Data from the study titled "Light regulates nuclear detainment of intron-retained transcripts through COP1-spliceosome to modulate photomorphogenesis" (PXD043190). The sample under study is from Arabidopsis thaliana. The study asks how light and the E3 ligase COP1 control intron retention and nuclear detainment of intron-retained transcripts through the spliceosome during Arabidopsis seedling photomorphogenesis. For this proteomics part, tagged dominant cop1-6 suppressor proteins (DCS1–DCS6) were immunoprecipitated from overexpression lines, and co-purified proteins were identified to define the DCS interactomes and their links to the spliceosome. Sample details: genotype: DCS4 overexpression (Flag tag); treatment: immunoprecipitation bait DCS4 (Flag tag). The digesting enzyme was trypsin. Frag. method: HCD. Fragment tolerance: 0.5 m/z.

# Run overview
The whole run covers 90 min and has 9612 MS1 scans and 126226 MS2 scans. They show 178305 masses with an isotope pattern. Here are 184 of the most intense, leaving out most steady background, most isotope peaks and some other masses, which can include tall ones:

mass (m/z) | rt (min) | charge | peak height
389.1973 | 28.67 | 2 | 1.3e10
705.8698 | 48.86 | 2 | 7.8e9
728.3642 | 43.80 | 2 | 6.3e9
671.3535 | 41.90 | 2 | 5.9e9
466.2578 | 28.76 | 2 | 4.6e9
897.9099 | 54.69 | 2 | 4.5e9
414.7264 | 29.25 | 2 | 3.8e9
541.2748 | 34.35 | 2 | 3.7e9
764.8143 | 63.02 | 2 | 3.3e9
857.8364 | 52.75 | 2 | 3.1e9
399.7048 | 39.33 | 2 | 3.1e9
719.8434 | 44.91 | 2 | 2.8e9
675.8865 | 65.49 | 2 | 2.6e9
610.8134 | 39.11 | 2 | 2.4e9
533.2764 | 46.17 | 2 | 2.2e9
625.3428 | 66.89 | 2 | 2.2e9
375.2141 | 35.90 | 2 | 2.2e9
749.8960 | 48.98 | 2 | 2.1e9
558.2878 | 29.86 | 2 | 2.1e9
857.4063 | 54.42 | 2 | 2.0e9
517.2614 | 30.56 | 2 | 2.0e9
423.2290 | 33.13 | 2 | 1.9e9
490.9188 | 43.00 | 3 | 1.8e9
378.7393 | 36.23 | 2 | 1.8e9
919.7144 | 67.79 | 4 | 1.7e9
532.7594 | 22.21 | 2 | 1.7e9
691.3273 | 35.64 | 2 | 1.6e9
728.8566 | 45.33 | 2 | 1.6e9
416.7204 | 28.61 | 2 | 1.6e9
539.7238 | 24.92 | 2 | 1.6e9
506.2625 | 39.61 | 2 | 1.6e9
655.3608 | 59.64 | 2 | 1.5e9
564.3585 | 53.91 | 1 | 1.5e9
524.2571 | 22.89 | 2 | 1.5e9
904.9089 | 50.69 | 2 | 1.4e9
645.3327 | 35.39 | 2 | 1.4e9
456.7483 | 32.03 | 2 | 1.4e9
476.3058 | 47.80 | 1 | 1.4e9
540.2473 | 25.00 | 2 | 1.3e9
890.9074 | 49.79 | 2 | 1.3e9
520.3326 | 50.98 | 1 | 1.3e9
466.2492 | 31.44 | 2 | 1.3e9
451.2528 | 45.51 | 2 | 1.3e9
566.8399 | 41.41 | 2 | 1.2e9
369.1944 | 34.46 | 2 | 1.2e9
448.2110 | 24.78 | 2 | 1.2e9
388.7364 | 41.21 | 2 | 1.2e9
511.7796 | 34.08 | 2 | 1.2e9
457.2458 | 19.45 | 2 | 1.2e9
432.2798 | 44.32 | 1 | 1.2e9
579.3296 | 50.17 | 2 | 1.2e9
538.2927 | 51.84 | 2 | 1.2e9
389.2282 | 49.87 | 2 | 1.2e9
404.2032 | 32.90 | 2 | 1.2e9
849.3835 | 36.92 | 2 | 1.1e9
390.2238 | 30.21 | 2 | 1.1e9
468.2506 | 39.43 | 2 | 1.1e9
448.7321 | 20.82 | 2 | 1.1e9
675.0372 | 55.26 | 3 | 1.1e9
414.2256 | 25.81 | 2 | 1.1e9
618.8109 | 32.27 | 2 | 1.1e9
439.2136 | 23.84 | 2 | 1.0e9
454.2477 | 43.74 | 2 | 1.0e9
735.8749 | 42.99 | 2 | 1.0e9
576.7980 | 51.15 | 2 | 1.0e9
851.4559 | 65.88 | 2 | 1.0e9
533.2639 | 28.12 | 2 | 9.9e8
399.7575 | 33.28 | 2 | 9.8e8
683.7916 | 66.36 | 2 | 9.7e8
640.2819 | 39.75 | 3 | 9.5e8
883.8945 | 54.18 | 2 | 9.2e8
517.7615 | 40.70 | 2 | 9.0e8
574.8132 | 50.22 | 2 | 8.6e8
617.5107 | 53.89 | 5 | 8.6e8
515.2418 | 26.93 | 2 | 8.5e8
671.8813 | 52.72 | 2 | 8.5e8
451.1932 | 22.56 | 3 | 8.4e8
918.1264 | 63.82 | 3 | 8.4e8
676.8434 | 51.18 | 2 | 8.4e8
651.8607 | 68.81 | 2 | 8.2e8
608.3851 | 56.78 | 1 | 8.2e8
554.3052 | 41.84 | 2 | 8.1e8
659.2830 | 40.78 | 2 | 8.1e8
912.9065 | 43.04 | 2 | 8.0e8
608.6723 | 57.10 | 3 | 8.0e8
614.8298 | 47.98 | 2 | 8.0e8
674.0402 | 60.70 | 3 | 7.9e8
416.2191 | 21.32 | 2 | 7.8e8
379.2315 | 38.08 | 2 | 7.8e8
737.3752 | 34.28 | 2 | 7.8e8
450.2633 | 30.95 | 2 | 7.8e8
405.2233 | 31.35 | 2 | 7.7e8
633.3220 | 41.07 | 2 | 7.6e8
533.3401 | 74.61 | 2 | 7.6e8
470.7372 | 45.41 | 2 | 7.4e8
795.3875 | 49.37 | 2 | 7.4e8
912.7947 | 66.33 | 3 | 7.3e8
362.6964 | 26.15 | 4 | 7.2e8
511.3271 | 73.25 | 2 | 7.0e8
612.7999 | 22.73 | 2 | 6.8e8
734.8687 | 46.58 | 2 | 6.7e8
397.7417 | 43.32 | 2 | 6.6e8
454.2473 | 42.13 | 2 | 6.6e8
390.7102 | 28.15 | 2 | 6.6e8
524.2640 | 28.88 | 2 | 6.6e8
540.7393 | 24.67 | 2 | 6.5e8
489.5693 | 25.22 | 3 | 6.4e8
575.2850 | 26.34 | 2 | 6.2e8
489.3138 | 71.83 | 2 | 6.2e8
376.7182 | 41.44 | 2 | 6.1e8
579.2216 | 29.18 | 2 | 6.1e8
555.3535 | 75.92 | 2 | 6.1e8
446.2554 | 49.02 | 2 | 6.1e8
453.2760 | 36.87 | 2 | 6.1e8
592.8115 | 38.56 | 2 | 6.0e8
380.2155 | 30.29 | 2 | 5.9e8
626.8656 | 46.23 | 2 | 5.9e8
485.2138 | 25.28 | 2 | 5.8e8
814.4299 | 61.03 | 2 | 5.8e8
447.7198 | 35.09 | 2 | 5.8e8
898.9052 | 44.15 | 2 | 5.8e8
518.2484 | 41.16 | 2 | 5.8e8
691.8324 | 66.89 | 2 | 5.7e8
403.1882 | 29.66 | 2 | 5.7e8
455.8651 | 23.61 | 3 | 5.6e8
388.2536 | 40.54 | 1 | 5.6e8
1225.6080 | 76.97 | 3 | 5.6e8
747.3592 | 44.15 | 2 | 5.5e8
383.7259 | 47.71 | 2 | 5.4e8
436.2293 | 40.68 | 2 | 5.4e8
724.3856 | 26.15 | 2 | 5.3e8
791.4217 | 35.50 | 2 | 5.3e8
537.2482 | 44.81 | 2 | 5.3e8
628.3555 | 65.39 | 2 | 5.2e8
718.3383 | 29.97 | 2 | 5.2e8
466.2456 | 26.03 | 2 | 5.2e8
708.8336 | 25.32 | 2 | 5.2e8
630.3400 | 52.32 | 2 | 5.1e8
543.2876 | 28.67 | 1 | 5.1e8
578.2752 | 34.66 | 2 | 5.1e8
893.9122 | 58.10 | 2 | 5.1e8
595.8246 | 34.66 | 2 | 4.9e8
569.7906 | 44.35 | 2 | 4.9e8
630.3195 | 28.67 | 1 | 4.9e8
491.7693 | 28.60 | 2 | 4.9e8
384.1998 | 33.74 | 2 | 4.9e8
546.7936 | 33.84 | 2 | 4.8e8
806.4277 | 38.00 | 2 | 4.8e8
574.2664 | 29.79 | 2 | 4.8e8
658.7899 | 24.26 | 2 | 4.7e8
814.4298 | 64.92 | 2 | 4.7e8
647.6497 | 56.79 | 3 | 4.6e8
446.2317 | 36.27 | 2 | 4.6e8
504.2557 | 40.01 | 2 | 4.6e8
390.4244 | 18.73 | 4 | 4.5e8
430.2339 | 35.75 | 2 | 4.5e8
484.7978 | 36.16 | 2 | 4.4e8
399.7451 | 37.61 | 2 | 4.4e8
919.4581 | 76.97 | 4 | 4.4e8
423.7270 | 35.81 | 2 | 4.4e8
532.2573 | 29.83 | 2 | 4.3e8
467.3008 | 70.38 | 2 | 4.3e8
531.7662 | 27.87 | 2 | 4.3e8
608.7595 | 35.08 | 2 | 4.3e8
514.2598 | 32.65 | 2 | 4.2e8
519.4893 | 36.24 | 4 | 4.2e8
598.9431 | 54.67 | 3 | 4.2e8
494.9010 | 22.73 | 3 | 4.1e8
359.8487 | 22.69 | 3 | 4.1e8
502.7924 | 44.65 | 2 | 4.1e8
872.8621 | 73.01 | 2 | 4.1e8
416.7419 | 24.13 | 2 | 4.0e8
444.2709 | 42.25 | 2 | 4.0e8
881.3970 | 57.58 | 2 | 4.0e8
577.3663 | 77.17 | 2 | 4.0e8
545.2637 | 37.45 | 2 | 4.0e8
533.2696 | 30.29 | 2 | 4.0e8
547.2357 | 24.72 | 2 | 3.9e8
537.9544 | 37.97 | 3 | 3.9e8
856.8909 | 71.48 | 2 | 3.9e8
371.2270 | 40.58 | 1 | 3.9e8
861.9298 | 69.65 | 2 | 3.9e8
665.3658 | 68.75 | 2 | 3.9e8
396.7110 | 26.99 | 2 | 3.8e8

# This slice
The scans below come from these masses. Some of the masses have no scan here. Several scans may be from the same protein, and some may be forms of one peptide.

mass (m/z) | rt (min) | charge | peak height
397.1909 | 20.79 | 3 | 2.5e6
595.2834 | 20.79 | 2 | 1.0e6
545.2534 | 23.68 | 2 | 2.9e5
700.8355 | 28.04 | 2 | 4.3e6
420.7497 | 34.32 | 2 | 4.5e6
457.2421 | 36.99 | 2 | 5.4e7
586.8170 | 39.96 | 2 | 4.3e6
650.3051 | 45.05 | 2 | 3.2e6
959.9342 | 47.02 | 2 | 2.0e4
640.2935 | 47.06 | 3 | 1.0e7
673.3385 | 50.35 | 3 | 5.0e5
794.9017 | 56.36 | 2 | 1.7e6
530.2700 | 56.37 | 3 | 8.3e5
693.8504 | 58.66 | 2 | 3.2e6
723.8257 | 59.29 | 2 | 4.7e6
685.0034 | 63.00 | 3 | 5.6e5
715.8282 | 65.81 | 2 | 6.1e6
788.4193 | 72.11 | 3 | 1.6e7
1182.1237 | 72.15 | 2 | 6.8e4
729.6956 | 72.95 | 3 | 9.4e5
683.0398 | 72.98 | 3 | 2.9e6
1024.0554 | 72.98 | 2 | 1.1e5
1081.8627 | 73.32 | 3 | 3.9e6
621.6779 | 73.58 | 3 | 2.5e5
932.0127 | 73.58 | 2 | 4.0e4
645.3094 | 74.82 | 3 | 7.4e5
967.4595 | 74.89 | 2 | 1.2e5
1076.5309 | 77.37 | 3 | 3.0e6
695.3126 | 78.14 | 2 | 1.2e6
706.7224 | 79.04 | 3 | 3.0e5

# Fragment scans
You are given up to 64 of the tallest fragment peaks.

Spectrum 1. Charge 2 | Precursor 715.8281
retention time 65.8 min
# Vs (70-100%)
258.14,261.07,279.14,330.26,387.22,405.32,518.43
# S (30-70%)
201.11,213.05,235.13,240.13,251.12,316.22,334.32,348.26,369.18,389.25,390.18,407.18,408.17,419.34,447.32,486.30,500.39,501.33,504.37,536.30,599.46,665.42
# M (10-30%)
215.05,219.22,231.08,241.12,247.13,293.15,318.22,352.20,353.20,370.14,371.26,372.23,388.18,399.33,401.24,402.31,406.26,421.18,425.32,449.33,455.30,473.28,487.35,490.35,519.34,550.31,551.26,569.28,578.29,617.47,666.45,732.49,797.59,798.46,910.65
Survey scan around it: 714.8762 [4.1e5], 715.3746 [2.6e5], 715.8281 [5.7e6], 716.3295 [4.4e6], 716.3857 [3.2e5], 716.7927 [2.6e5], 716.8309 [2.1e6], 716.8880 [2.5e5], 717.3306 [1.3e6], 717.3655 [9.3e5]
Annotation: 279.14 (y2 +EM); 407.18 (y3 +Q); 536.30 (y4 +E); 201.11 (b2 +LS); 348.26 (b3 +F); 447.32 (b4 +V); 518.43 (b5 +A); 617.47 (b6 +V); 732.49 (b7 +D); 330.26 (b3-H2O); 500.39 (b5-H2O); 599.46 (b6-H2O); 419.34 (a4); 490.35 (a5); 519.34 (b5 13C)
Assignment: LSFVAVDYEQEM (confidence 99%)
Protein: Actin-8 (ACT8, Q96293) (or a close relative)

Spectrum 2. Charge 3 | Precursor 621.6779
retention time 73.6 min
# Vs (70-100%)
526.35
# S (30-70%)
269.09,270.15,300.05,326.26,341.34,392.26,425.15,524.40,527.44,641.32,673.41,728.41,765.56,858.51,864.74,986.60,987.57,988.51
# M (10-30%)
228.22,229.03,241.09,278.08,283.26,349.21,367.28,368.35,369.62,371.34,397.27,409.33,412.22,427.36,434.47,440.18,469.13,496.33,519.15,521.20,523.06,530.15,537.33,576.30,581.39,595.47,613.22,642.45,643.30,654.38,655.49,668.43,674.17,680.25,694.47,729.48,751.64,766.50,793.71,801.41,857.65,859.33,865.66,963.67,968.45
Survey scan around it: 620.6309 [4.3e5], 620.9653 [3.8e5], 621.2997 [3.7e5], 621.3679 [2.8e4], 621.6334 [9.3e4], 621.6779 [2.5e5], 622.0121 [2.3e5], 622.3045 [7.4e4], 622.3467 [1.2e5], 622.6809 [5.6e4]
Annotation: 519.15 (y5); 576.30 (y6 +G); 673.41 (y7 +P); 801.41 (y8 +Q); 440.18 (b5); 537.33 (b6 +P); 765.56 (b8 +ID); 864.74 (b9 +V); 963.67 (b10 +V); 523.06 (b11-H2O^2+); 766.50 (b8 13C)
Assignment: VGLVAPIDVVVQPGNTGLD (confidence 99%)
Protein: Large ribosomal subunit protein uL10y (RPP0B, Q42112) (or a close relative)

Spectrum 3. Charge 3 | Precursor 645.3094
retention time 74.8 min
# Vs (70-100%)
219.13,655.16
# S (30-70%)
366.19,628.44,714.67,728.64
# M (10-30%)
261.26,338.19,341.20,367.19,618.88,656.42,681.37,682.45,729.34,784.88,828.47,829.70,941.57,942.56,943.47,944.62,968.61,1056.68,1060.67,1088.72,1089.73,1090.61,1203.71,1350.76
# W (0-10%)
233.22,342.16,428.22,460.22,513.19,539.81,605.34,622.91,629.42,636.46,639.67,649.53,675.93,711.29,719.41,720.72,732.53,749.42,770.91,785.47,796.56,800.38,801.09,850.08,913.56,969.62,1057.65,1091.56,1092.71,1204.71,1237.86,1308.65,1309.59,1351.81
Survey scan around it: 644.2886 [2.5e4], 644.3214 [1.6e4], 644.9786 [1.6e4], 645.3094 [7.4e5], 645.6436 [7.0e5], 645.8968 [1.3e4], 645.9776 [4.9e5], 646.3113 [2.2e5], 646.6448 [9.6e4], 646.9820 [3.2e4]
Annotation: 605.34 (y10^2+); 711.29 (y12^2+ +DP); 513.19 (b4); 628.44 (b5 +D); 968.61 (b8 +PSR); 1308.65 (b11 +PQD); 655.16 (b11^2+); 728.64 (b12^2+ +F); 719.41 (b12-H2O^2+); 338.19 (a3); 219.13 (y2 or b2); 366.19 (b3 or y3); 784.88 (b13^2+ or y13^2+); 639.67 (parent-H2O^3+); 629.42 (b5 13C); 969.62 (b8 13C)
Assignment: M(ox)AFFDPSRPQDFLFIS (confidence 99%)
Protein: ATP sulfurylase 1, chloroplastic (APS1, Q9LIK9)

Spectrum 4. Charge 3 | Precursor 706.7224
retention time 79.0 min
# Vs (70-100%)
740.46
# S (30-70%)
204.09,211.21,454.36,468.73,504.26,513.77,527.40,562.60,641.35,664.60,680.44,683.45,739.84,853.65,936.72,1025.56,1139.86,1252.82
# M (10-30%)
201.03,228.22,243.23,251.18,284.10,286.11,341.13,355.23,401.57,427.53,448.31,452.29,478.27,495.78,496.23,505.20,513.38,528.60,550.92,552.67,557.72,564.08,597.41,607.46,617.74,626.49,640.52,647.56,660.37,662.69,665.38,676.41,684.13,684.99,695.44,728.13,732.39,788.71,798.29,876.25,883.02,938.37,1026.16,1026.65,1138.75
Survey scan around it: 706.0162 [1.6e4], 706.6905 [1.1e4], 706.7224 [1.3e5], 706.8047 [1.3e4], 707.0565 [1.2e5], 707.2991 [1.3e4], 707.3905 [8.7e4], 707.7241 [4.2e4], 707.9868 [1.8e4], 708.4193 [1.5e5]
Annotation: 204.09 (y2 +QG); 527.40 (y5 +PLL); 640.52 (y6 +L); 251.18 (b2 +IH); 853.65 (b8); 427.53 (b8^2+); 1025.56 (b10 +TA); 513.38 (b10^2+); 1138.75 (b11 +I); 626.49 (b12^2+ +L); 683.45 (b13^2+ +N); 739.84 (b14^2+ +L); 504.26 (b10-H2O^2+); 528.60 (y5 13C)
Assignment: IHSENTGNTAILNLLPLLQG (confidence 90%)
Protein: Large ribosomal subunit protein uL10y (RPP0B, Q42112)

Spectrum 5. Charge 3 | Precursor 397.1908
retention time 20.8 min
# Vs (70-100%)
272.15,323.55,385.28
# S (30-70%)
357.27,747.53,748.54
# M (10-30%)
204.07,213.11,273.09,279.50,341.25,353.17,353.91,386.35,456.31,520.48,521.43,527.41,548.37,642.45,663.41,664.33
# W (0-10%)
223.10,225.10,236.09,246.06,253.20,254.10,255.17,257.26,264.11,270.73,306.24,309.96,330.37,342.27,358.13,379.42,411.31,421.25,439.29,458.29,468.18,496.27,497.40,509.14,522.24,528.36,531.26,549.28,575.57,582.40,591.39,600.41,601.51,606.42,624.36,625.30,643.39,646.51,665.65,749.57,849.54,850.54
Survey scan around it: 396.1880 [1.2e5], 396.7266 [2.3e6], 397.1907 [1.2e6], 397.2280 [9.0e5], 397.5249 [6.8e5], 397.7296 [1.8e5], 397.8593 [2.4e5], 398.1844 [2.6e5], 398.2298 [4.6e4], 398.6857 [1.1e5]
Annotation: 204.07 (y2 +GK); 341.25 (y3 +H); 456.31 (y4 +D); 527.41 (y5 +A); 642.45 (y6 +D); 272.15 (b2 +RD); 385.28 (b3 +L); 548.37 (b4 +Y); 663.41 (b5 +D); 849.54 (b7 +AD); 439.29 (y4-NH3); 624.36 (y6-H2O); 357.27 (a3); 255.17 (b2-NH3 or y5-H2O^2+); 386.35 (b3 13C); 528.36 (y5 13C); 549.28 (b4 13C); 643.39 (y6 13C); 664.33 (b5 13C); 850.54 (b7 13C)
Assignment: RDLYDADHGK (confidence 99%)
Protein: ATP sulfurylase 1, chloroplastic (APS1, Q9LIK9) (or a close relative)

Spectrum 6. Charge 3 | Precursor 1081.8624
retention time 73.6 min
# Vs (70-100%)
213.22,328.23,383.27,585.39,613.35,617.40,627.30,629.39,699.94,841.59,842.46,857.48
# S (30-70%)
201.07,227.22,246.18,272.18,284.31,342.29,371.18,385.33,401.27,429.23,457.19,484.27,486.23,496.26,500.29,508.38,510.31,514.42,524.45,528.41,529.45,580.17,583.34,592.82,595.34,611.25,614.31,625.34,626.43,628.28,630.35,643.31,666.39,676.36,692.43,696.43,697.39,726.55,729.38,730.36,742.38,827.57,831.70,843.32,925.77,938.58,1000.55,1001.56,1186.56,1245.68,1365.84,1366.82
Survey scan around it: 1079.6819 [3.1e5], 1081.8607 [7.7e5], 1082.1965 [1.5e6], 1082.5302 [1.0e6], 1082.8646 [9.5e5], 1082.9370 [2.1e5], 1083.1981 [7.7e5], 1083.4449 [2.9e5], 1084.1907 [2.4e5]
Annotation: 246.18 (y2 +VQ); 1001.56 (y9); 1245.68 (y11 +PM(ox)); 1365.84 (y25^2+); 213.22 (b2 +VL); 342.29 (b3 +E); 457.19 (b4 +D); 514.42 (b5 +G); 613.35 (b6 +V); 726.55 (b7 +L); 841.59 (b8 +D); 938.58 (b9 or y17^2+); 614.31 (b6 13C)
Assignment: VLEDGVLDPETTVVSIFPSPM(ox)HYAGPTEVQ (confidence 90%)
Protein: ATP sulfurylase 1, chloroplastic (APS1, Q9LIK9)

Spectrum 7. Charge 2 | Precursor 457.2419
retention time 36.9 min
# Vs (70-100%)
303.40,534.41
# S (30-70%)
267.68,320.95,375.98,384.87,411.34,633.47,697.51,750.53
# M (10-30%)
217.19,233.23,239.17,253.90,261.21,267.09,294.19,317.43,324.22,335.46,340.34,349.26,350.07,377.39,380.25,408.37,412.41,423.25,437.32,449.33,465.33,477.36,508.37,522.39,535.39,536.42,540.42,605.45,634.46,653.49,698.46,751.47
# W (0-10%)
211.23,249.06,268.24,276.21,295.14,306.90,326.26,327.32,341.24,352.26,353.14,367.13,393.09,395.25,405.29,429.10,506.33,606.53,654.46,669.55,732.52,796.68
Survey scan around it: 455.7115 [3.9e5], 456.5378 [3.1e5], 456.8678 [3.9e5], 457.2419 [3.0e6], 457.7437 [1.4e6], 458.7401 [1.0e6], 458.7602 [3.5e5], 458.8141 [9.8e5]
Annotation: 217.19 (y2 +VV); 411.34 (y4 +HG); 540.42 (y5 +E); 653.49 (y6 +I); 750.53 (y7 +P); 375.98 (y7^2+); 261.21 (b2 +YP); 320.95 (b5^2+ +IEH); 697.51 (b6 +G); 522.39 (y5-H2O); 732.52 (y7-H2O); 233.23 (a2); 412.41 (y4 13C); 654.46 (y6 13C); 698.46 (b6 13C); 751.47 (y7 13C)
Assignment: YPIEHGVV (confidence 99%)
Protein: Actin-8 (ACT8, Q96293) (or a close relative)

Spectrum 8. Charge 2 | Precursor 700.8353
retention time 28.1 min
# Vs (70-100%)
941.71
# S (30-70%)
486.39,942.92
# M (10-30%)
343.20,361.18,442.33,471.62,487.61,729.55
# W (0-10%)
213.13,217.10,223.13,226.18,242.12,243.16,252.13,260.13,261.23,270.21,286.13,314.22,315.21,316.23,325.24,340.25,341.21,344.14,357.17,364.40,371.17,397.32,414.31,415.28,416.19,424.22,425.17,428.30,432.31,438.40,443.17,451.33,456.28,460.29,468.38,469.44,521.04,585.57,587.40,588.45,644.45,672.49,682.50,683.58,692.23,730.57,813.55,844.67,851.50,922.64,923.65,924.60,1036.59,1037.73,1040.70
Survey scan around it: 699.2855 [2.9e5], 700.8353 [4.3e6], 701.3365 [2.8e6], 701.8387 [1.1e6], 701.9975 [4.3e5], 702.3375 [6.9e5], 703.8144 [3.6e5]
Annotation: 261.23 (y2 +NK); 486.39 (y4 +PQ); 585.57 (y5 +V); 844.67 (y8 +DGS); 941.71 (y9 +P); 471.62 (y9^2+); 1040.70 (y10 +V); 260.13 (b3 +GSD); 361.18 (b4 +T); 460.29 (b5 +V); 468.38 (y4-H2O); 469.44 (y4-NH3); 923.65 (y9-H2O); 242.12 (b3-H2O); 343.20 (b4-H2O); 442.33 (b5-H2O); 432.31 (a5); 729.55 (y7 or b8); 443.17 (b5-H2O 13C)
Assignment: GSDTVPDGSVPQNK (confidence 99%)
Protein: Probable phosphoinositide phosphatase SAC9 (SAC9, Q7XZU0)

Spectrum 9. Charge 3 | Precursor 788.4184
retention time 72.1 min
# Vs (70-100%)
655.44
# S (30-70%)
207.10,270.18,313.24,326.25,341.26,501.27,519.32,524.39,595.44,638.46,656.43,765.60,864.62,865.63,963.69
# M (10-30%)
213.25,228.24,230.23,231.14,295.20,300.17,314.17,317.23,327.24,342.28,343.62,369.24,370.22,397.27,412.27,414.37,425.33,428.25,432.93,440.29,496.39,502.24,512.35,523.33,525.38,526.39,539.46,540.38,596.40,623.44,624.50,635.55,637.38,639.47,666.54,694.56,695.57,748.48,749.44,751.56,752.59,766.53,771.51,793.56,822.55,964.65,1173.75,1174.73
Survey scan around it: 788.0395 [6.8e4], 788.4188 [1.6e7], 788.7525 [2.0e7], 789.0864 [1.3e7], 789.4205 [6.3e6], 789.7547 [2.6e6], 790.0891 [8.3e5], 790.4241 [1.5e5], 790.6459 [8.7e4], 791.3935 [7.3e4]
Against scan 2, this peptide measures about 500.22 Da heavier. The peaks in common include scan 2's b5, b8, b9 and b10. Shifted by that mass: scan 2's y7 to 1173.75 (y12 here).
Annotation: 207.10 (y2 +TS); 519.32 (y5 +PSQ); 1173.75 (y12); 270.18 (b3 +VGL); 369.24 (b4 +V); 440.29 (b5 +A); 765.60 (b8 +PID); 864.62 (b9 +V); 963.69 (b10 +V); 317.23 (y3-H2O); 635.55 (b13-H2O^2+); 771.51 (b16-H2O^2+); 766.53 (b8 13C); 1174.73 (y12 13C)
Assignment: VGLVAPIDVVVQPGNTGLDPSQTS (confidence 90%)
Protein: Large ribosomal subunit protein uL10y (RPP0B, Q42112) (or a close relative)

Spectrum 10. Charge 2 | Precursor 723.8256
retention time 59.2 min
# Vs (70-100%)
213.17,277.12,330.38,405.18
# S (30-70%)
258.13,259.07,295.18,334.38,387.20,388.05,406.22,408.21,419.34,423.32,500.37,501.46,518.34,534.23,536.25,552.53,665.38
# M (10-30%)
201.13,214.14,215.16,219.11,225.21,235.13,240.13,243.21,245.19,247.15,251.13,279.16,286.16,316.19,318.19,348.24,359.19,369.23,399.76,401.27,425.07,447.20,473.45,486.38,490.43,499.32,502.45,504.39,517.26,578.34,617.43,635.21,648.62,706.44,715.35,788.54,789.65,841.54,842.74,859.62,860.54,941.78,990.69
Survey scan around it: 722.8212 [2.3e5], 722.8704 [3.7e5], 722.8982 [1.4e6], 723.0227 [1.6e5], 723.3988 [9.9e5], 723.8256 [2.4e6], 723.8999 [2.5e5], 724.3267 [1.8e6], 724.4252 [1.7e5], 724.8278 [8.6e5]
Relative to scan 1, the neutral mass is about 16.00 Da heavier. The peaks in common include scan 1's b2, b3, b4, b5 and b6. Shifted by that mass: that scan's y2 to 295.18, y3 to 423.32.
Annotation: 295.18 (y2 +EM(ox)); 423.32 (y3 +Q); 715.35 (y5 +YE); 201.13 (b2 +LS); 348.24 (b3 +F); 447.20 (b4 +V); 518.34 (b5 +A); 617.43 (b6 +V); 500.37 (b5-H2O); 419.34 (a4); 490.43 (a5)
Assignment: LSFVAVDYEQEM(ox) (confidence 99%)
Protein: Actin-8 (ACT8, Q96293) (or a close relative)

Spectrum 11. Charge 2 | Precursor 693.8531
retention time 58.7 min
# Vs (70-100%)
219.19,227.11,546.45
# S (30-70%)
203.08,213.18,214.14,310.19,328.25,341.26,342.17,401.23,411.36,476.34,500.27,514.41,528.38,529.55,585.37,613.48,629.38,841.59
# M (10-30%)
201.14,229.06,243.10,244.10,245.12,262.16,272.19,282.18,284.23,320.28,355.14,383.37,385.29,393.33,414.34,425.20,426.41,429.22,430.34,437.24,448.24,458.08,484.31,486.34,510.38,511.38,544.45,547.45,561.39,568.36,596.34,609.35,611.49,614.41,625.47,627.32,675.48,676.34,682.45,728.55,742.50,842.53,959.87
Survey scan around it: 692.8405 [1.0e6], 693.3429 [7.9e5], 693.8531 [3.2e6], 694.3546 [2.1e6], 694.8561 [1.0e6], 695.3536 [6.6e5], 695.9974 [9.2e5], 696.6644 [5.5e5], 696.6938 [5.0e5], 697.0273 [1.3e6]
Against scan 6, this peptide measures about 1856.87 Da lighter. The peaks in common include scan 6's b2, b5, b6 and b8.
Annotation: 219.19 (y2 +TV); 320.28 (y3 +T); 546.45 (y5 +PE); 213.18 (b2 +VL); 514.41 (b5 +EDG); 613.48 (b6 +V); 841.59 (b8 +LD); 486.34 (a5); 547.45 (y5 13C); 614.41 (b6 13C); 842.53 (b8 13C)
Assignment: VLEDGVLDPETTV (confidence 98%)
Protein: ATP sulfurylase 1, chloroplastic (APS1, Q9LIK9) (or a close relative)

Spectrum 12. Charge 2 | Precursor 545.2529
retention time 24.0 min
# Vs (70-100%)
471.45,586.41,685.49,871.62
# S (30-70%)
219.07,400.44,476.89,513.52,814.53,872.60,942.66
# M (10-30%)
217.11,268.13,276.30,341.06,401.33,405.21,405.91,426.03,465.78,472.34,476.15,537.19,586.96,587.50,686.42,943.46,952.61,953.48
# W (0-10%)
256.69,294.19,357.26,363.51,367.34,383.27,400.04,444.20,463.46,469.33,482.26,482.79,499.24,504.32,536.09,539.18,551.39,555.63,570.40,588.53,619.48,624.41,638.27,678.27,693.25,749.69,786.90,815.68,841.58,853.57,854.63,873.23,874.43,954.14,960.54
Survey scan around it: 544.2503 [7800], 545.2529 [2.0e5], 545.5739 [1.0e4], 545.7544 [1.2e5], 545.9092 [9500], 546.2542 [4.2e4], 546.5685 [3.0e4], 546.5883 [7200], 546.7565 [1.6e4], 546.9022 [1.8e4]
Annotation: 400.44 (y4); 471.45 (y5 +A); 586.41 (y6 +D); 685.49 (y7 +V); 814.53 (y8 +E); 871.62 (y9 +G); 942.66 (y10 +A); 219.07 (b2 +M(ox)A); 276.30 (b3 +G); 405.21 (b4 +E); 504.32 (b5 +V); 619.48 (b6 +D); 383.27 (y4-NH3); 853.57 (y9-H2O); 537.19 (parent-NH3^2+); 472.34 (y5 13C); 686.42 (y7 13C); 815.68 (y8 13C); 872.60 (y9 13C); 943.46 (y10 13C)
Assignment: M(ox)AGEVDAPGAR (confidence 99%)
Protein: E3 ubiquitin-protein ligase UPL7 (UPL7, Q9SCQ2)

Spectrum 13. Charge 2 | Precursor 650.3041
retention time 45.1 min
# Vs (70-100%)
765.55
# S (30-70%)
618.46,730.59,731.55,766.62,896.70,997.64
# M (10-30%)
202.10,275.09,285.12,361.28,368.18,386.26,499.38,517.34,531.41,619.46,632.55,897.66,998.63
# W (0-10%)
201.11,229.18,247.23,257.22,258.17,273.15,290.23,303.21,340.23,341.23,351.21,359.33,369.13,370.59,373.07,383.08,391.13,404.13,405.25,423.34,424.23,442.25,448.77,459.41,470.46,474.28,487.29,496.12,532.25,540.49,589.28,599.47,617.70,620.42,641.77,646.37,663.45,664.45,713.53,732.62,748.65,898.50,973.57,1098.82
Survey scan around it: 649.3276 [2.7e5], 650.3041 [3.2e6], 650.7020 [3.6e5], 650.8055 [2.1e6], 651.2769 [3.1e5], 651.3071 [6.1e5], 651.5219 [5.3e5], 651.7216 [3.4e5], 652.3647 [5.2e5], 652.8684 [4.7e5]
Annotation: 290.23 (y2 +DR); 361.28 (y3 +A); 474.28 (y4 +I); 531.41 (y5 +G); 618.46 (y6 +S); 765.55 (y7 +F); 896.70 (y8 +M); 997.64 (y9 +T); 499.38 (y9^2+); 202.10 (b3 +SGG); 303.21 (b4 +T); 273.15 (y2-NH3); 285.12 (b4-H2O); 386.26 (b5-H2O); 517.34 (b6-H2O); 664.45 (b7-H2O); 532.25 (y5 13C); 619.46 (y6 13C); 766.62 (y7 13C); 897.66 (y8 13C); 998.63 (y9 13C)
Assignment: SGGTTMFSGIADR (confidence 99%)
Protein: Actin-8 (ACT8, Q96293) (or a close relative)

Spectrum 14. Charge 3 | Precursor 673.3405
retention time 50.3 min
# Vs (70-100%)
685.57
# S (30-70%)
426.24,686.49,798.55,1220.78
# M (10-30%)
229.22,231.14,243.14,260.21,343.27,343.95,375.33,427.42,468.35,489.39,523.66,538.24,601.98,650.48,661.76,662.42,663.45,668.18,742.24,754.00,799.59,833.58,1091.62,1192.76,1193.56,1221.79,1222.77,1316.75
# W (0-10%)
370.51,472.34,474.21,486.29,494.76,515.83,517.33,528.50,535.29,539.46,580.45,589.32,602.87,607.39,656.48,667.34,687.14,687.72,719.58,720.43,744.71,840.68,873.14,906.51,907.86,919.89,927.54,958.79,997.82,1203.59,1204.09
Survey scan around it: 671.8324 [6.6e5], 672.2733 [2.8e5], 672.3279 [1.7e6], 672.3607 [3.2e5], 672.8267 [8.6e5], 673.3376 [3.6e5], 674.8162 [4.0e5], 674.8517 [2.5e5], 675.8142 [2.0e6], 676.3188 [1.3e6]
Annotation: 260.21 (y2 +LK); 375.33 (y3 +D); 489.39 (y4 +N); 685.57 (y6 +PV); 343.27 (y6^2+); 798.55 (y7 +I); 650.48 (y12^2+); 662.42 (b6); 719.58 (b7 +G); 833.58 (b8 +N); 474.21 (b9^2+ +N); 1091.62 (b11 +GS); 1220.78 (b12 +E); 472.34 (y4-NH3); 601.98 (b12-H2O^2+); 1316.75 (b13-NH3); 927.54 (y8 or b18-H2O^2+); 686.49 (y6 13C); 799.59 (y7 13C); 1221.79 (b12 13C)
Assignment: RPGGFFGNNGSEIPVNDLK (confidence 99%)
Protein: Protein PIR (PIR, Q5S2C3)

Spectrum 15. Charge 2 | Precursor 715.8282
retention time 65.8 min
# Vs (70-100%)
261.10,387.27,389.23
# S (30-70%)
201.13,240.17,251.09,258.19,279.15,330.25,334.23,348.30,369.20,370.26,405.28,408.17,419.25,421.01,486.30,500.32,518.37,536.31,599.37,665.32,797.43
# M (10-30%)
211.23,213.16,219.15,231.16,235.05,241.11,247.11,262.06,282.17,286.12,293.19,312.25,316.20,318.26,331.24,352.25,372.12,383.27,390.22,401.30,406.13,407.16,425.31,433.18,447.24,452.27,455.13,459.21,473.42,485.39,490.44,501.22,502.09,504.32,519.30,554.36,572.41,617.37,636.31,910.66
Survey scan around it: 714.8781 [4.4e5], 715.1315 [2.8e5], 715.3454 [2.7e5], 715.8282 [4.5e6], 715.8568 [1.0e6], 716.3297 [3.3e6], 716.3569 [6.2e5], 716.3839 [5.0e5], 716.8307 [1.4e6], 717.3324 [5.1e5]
Same precursor as scan 1 and at about the same time. The peaks in common include scan 1's b2, b3, b4, b5, b6, y2, y3 and y4.
Annotation: 279.15 (y2 +EM); 407.16 (y3 +Q); 536.31 (y4 +E); 201.13 (b2 +LS); 348.30 (b3 +F); 447.24 (b4 +V); 518.37 (b5 +A); 617.37 (b6 +V); 330.25 (b3-H2O); 500.32 (b5-H2O); 599.37 (b6-H2O); 490.44 (a5); 501.22 (b5-H2O 13C)
Assignment: LSFVAVDYEQEM (confidence 99%)
Protein: Actin-8 (ACT8, Q96293) (or a close relative)

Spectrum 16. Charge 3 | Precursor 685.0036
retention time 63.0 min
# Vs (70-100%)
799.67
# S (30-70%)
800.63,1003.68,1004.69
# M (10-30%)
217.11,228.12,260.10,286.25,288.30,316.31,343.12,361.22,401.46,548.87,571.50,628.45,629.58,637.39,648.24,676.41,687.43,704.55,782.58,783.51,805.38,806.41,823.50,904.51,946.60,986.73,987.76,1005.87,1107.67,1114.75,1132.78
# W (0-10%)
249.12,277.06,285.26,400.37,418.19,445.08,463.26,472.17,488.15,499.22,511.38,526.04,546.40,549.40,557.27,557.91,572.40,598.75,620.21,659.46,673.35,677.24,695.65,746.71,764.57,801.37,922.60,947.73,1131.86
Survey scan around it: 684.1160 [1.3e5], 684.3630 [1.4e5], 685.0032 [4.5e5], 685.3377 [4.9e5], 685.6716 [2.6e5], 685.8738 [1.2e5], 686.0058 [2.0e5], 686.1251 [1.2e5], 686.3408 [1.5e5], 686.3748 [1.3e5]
Annotation: 288.30 (y2 +IR); 401.46 (y3 +L); 571.50 (y5 +GL); 628.45 (y6 +G); 799.67 (y8 +NG); 400.37 (y8^2+); 946.60 (y9 +F); 1003.68 (y10 +G); 1131.86 (y11 +Q); 260.10 (b3 +SGD); 361.22 (b4 +T); 637.39 (b6 +FE); 823.50 (b8 +GE); 922.60 (b9 +V); 526.04 (b10^2+ +Q); 1107.67 (b11 +G); 782.58 (y8-NH3); 805.38 (b8-H2O); 904.51 (b9-H2O); 704.55 (b14-H2O^2+); 572.40 (y5 13C); 629.58 (y6 13C); 783.51 (y8-NH3 13C); 800.63 (y8 13C); 1004.69 (y10 13C)
Assignment: SGDTFEGEVQGFNGGGLLIR (confidence 99%)
Protein: AT3g23700/MYM9_3 (SRRP1, Q9LK47)

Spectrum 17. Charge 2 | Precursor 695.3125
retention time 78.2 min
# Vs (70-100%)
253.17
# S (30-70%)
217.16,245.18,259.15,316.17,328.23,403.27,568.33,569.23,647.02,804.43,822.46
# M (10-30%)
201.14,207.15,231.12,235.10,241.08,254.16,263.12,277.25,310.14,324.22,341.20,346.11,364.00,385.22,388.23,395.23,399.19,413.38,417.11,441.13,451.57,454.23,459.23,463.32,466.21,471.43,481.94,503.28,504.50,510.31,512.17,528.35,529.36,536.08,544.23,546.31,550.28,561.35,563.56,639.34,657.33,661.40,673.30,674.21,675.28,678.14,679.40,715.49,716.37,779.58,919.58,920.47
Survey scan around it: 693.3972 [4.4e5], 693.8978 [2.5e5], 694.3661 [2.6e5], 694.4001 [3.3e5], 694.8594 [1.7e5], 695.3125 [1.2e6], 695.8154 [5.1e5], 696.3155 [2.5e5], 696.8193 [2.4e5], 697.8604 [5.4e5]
Annotation: 253.17 (y2 +SF); 324.22 (y3 +A); 568.33 (y5 +PF); 715.49 (y6 +F); 259.15 (b2 +EE); 346.11 (b3 +S); 459.23 (b4 +L); 546.31 (b5 +S); 822.46 (b7 +EF); 550.28 (y5-H2O); 241.08 (b2-H2O); 328.23 (b3-H2O); 528.35 (b5-H2O); 657.33 (b6-H2O); 804.43 (b7-H2O); 231.12 (a2)
Assignment: EESLSEFPFASF (confidence 99%)
Protein: Probable phosphoinositide phosphatase SAC9 (SAC9, Q7XZU0)

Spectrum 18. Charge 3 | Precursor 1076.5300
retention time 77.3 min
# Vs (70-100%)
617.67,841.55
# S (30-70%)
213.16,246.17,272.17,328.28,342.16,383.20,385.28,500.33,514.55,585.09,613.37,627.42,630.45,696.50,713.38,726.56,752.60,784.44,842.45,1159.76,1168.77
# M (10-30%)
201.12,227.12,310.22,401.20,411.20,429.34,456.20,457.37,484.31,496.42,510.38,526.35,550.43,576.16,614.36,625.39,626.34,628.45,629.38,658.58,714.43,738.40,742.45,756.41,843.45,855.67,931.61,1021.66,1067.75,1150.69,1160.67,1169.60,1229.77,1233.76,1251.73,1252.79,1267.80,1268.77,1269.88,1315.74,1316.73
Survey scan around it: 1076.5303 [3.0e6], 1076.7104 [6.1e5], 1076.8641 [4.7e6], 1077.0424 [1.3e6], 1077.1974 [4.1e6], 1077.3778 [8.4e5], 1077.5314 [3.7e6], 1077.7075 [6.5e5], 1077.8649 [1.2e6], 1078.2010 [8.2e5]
Relative to scan 6, the neutral mass is about 16.00 Da lighter. Shared peaks include that scan's b2, b3, b4, b5, b6, b7, b8 and y2. Shifted by that mass: scan 6's y11 to 1229.77.
Annotation: 246.17 (y2 +VQ); 630.45 (y6); 1229.77 (y11); 213.16 (b2 +VL); 342.16 (b3 +E); 457.37 (b4 +D); 514.55 (b5 +G); 613.37 (b6 +V); 726.56 (b7 +L); 841.55 (b8 +D); 1067.75 (b10 +PE); 1168.77 (b11 +T); 1269.88 (b12 +T); 1021.66 (y19-H2O^2+); 496.42 (b5-H2O); 1150.69 (b11-H2O); 429.34 (a4); 1251.73 (y23^2+ or b12-H2O); 614.36 (b6 13C); 842.45 (b8 13C); 1169.60 (b11 13C)
Assignment: VLEDGVLDPETTVVSIFPSPMHYAGPTEVQ (confidence 90%)
Protein: ATP sulfurylase 1, chloroplastic (APS1, Q9LIK9)

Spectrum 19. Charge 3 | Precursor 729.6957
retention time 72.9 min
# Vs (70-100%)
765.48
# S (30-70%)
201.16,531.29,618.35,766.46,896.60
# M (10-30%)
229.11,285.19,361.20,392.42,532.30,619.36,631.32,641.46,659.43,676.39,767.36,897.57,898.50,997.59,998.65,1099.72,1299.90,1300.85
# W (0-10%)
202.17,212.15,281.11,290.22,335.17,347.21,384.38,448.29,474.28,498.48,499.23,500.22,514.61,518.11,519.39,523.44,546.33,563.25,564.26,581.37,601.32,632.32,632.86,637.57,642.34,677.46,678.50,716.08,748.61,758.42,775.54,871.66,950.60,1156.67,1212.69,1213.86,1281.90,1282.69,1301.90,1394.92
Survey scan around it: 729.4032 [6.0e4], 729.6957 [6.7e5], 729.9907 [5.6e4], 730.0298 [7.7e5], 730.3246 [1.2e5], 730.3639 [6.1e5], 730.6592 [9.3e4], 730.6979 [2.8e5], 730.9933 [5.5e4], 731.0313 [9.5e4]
Against scan 13, the neutral mass is about 887.47 Da heavier. Recurring here: that scan's y3, y4, y5, y6, y7, y8, y9 and y9^2+.
Annotation: 290.22 (y2 +DR); 361.20 (y3 +A); 474.28 (y4 +I); 531.29 (y5 +G); 618.35 (y6 +S); 765.48 (y7 +F); 896.60 (y8 +M); 997.59 (y9 +T); 499.23 (y9^2+); 1212.69 (y12 +GGT); 1299.90 (y13 +S); 229.11 (b2 +DL); 392.42 (b3 +Y); 563.25 (b5 +GN); 676.39 (b6 +I); 775.54 (b7 +V); 601.32 (y6-NH3); 641.46 (y13-H2O^2+); 546.33 (b5-NH3); 659.43 (b6-NH3); 758.42 (b7-NH3); 871.66 (b8-NH3); 637.57 (b13-H2O^2+); 201.16 (a2); 532.30 (y5 13C); 619.36 (y6 13C); 677.46 (b6 13C); 766.46 (y7 13C); 897.57 (y8 13C); 998.65 (y9 13C)
Assignment: DLYGNIVLSGGTTMFSGIADR (confidence 99%)
Protein: Actin-8 (ACT8, Q96293) (or a close relative)

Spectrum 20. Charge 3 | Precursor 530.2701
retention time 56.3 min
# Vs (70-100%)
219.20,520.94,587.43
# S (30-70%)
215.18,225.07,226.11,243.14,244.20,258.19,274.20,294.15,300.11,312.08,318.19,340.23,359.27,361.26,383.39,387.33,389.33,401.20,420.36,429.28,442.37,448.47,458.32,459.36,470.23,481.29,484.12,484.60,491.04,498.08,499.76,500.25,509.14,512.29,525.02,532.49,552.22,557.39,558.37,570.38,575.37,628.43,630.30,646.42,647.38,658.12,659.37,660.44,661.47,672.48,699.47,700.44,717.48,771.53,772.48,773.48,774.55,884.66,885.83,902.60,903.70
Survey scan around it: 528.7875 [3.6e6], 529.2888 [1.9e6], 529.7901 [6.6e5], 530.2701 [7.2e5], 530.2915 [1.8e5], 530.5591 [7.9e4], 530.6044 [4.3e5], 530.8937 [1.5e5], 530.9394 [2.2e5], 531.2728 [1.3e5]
Annotation: 258.19 (y3 +APA); 429.28 (y6 +GGG); 500.25 (y7 +A); 773.48 (y10 +SAD); 219.20 (b2 +FA); 318.19 (b3 +V); 389.33 (b4 +A); 575.37 (b6 +SV); 646.42 (b7 +A); 717.48 (b8 +A)
Assignment: FAVASVAAVSADAGGGAPA (confidence 99%)
Protein: Large ribosomal subunit protein uL10y (RPP0B, Q42112)

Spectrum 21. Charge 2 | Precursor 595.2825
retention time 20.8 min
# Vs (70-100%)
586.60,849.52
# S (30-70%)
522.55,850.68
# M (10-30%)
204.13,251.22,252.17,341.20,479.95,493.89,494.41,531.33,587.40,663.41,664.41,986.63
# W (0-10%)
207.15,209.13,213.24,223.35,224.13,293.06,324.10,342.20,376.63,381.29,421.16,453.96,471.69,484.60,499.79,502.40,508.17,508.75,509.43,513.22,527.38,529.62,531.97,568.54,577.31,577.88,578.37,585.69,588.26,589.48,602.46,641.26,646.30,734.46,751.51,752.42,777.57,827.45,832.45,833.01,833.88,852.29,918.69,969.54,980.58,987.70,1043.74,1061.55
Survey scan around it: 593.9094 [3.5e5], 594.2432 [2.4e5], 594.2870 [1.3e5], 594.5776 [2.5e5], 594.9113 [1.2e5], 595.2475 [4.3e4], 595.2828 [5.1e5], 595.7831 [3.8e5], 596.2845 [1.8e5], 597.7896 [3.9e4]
The same neutral mass as scan 5, at another charge and at about the same time. Shared peaks include that scan's b5, b7, y2, y3 and y5.
Annotation: 204.13 (y2 +GK); 341.20 (y3 +H); 527.38 (y5 +AD); 663.41 (b5); 734.46 (b6 +A); 849.52 (b7 +D); 986.63 (b8 +H); 493.89 (b8^2+); 1043.74 (b9 +G); 522.55 (b9^2+); 509.43 (y5-H2O); 531.33 (b4-NH3); 646.30 (b5-NH3); 832.45 (b7-NH3); 969.54 (b8-NH3); 586.60 (parent-H2O^2+); 850.68 (b7 13C); 987.70 (b8 13C)
Assignment: RDLYDADHGK (confidence 99%)
Protein: ATP sulfurylase 1, chloroplastic (APS1, Q9LIK9) (or a close relative)

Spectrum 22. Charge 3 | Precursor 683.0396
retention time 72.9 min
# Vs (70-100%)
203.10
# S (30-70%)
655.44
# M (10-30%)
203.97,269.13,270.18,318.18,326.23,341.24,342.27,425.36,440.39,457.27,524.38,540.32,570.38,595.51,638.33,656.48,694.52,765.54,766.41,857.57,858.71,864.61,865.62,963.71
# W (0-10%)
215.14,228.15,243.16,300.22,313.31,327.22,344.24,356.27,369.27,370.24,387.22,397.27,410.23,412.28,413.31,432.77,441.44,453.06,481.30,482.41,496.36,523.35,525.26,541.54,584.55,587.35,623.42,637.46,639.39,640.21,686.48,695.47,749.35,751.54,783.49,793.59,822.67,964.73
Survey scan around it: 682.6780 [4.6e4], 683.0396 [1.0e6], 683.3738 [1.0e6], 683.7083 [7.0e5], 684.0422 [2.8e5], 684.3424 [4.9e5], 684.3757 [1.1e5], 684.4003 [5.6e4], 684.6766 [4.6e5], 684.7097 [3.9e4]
Compared with scan 2, this peptide measures about 184.09 Da heavier. Shared peaks include that scan's b5, b8, b9 and b10. Moved by the same mass: that scan's y7 to 857.57 (y9 here).
Annotation: 203.10 (y2 +PS); 318.18 (y3 +D); 857.57 (y9); 270.18 (b3 +VGL); 369.27 (b4 +V); 440.39 (b5 +A); 765.54 (b8 +PID); 864.61 (b9 +V); 963.71 (b10 +V); 300.22 (y3-H2O); 413.31 (y4-H2O); 766.41 (b8 13C); 858.71 (y9 13C); 964.73 (b10 13C)
Assignment: VGLVAPIDVVVQPGNTGLDPS (confidence 90%)
Protein: Large ribosomal subunit protein uL10y (RPP0B, Q42112) (or a close relative)

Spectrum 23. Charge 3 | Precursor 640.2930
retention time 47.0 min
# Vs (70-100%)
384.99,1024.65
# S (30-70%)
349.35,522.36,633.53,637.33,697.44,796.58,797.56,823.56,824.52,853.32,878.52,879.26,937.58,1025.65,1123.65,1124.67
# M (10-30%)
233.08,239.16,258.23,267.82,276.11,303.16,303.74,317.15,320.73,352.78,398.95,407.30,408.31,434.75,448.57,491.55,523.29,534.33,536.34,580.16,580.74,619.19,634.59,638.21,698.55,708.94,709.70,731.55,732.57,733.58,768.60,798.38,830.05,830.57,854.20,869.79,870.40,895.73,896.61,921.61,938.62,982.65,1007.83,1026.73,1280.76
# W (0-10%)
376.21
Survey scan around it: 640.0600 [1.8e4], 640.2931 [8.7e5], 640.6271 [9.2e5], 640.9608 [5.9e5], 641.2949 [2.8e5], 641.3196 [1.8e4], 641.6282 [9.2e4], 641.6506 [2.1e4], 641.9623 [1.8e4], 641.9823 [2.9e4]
Compared with scan 7, this peptide measures about 1005.39 Da heavier. Recurring here: that scan's b5^2+ and b6. Moved by the same mass, divided by the ion's charge: that scan's y7^2+ to 878.52 (y15^2+ here).
Annotation: 276.11 (y2 +EK); 407.30 (y3 +M); 522.36 (y4 +D); 637.33 (y5 +D); 823.56 (y6 +W); 937.58 (y7 +N); 1024.65 (y8 +S); 1123.65 (y9 +V); 708.94 (y12^2+ +HGV); 830.05 (y14^2+ +IE); 878.52 (y15^2+ +P); 320.73 (b5^2+); 697.44 (b6 +G); 349.35 (b6^2+); 796.58 (b7 +V); 398.95 (b7^2+); 895.73 (b8 +V); 448.57 (b8^2+); 982.65 (b9 +S); 258.23 (y2-H2O); 768.60 (a7); 523.29 (y4 13C); 638.21 (y5 13C); 698.55 (b6 13C); 797.56 (b7 13C); 824.52 (y6 13C); 938.62 (y7 13C); 1025.65 (y8 13C)
Assignment: YPIEHGVVSNWDDMEK (confidence 99%)
Protein: Actin-8 (ACT8, Q96293) (or a close relative)

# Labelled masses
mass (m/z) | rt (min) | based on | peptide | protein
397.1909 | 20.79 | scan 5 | RDLYDADHGK | APS1 (or a close relative)
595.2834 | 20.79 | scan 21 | RDLYDADHGK | APS1 (or a close relative)
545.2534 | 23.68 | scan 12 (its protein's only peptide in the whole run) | M(ox)AGEVDAPGAR | UPL7 (rests on one peptide)
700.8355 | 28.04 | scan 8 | GSDTVPDGSVPQNK | SAC9
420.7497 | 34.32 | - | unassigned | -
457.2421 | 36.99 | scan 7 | YPIEHGVV | ACT8 (or a close relative)
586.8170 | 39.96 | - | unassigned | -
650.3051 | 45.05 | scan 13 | SGGTTMFSGIADR | ACT8 (or a close relative)
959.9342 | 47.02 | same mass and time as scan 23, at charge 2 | YPIEHGVVSNWDDMEK | ACT8 (or a close relative)
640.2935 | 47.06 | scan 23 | YPIEHGVVSNWDDMEK | ACT8 (or a close relative)
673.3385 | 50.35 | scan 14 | RPGGFFGNNGSEIPVNDLK | PIR
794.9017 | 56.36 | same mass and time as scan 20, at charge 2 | FAVASVAAVSADAGGGAPA | RPP0B
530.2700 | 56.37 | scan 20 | FAVASVAAVSADAGGGAPA | RPP0B
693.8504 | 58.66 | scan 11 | VLEDGVLDPETTV | APS1 (or a close relative)
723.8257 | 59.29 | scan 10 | LSFVAVDYEQEM(ox) | ACT8 (or a close relative)
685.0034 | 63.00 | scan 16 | SGDTFEGEVQGFNGGGLLIR | SRRP1
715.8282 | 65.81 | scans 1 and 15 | LSFVAVDYEQEM | ACT8 (or a close relative)
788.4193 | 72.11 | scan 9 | VGLVAPIDVVVQPGNTGLDPSQTS | RPP0B (or a close relative)
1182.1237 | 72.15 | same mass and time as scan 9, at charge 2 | VGLVAPIDVVVQPGNTGLDPSQTS | RPP0B (or a close relative)
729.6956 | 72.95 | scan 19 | DLYGNIVLSGGTTMFSGIADR | ACT8 (or a close relative)
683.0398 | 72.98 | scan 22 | VGLVAPIDVVVQPGNTGLDPS | RPP0B (or a close relative)
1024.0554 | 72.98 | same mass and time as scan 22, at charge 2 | VGLVAPIDVVVQPGNTGLDPS | RPP0B (or a close relative)
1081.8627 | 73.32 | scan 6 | VLEDGVLDPETTVVSIFPSPM(ox)HYAGPTEVQ | APS1
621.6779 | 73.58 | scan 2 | VGLVAPIDVVVQPGNTGLD | RPP0B (or a close relative)
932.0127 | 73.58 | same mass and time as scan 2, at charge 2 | VGLVAPIDVVVQPGNTGLD | RPP0B (or a close relative)
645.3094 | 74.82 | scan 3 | M(ox)AFFDPSRPQDFLFIS | APS1
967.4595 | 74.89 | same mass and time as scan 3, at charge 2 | M(ox)AFFDPSRPQDFLFIS | APS1
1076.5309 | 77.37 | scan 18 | VLEDGVLDPETTVVSIFPSPMHYAGPTEVQ | APS1
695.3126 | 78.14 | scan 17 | EESLSEFPFASF | SAC9
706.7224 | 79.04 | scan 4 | IHSENTGNTAILNLLPLLQG | RPP0B

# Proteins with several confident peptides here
- Scans 1, 7, 10, 13, 15, 19 and 23: 5 peptides of Actin-8 (ACT8, Q96293). These scans cover residues 71-86, 218-229 and 294-314 of its 377 residues. Each could also come from a close relative.
- Scans 2, 4, 9, 20 and 22: 5 peptides of Large ribosomal subunit protein uL10y (RPP0B, Q42112). These scans cover residues 67-86, 115-138 and 277-295 of its 320 residues. 3 of the peptides could also come from a close relative.
- Scans 3, 5, 6, 11, 18 and 21: 4 peptides of ATP sulfurylase 1, chloroplastic (APS1, Q9LIK9). These scans cover residues 303-332, 362-371 and 400-415 of its 463 residues. 2 of the peptides could also come from a close relative.
- Scans 8 and 17: 2 peptides of Probable phosphoinositide phosphatase SAC9 (SAC9, Q7XZU0). These scans cover residues 943-956 and 1232-1243 of its 1630 residues.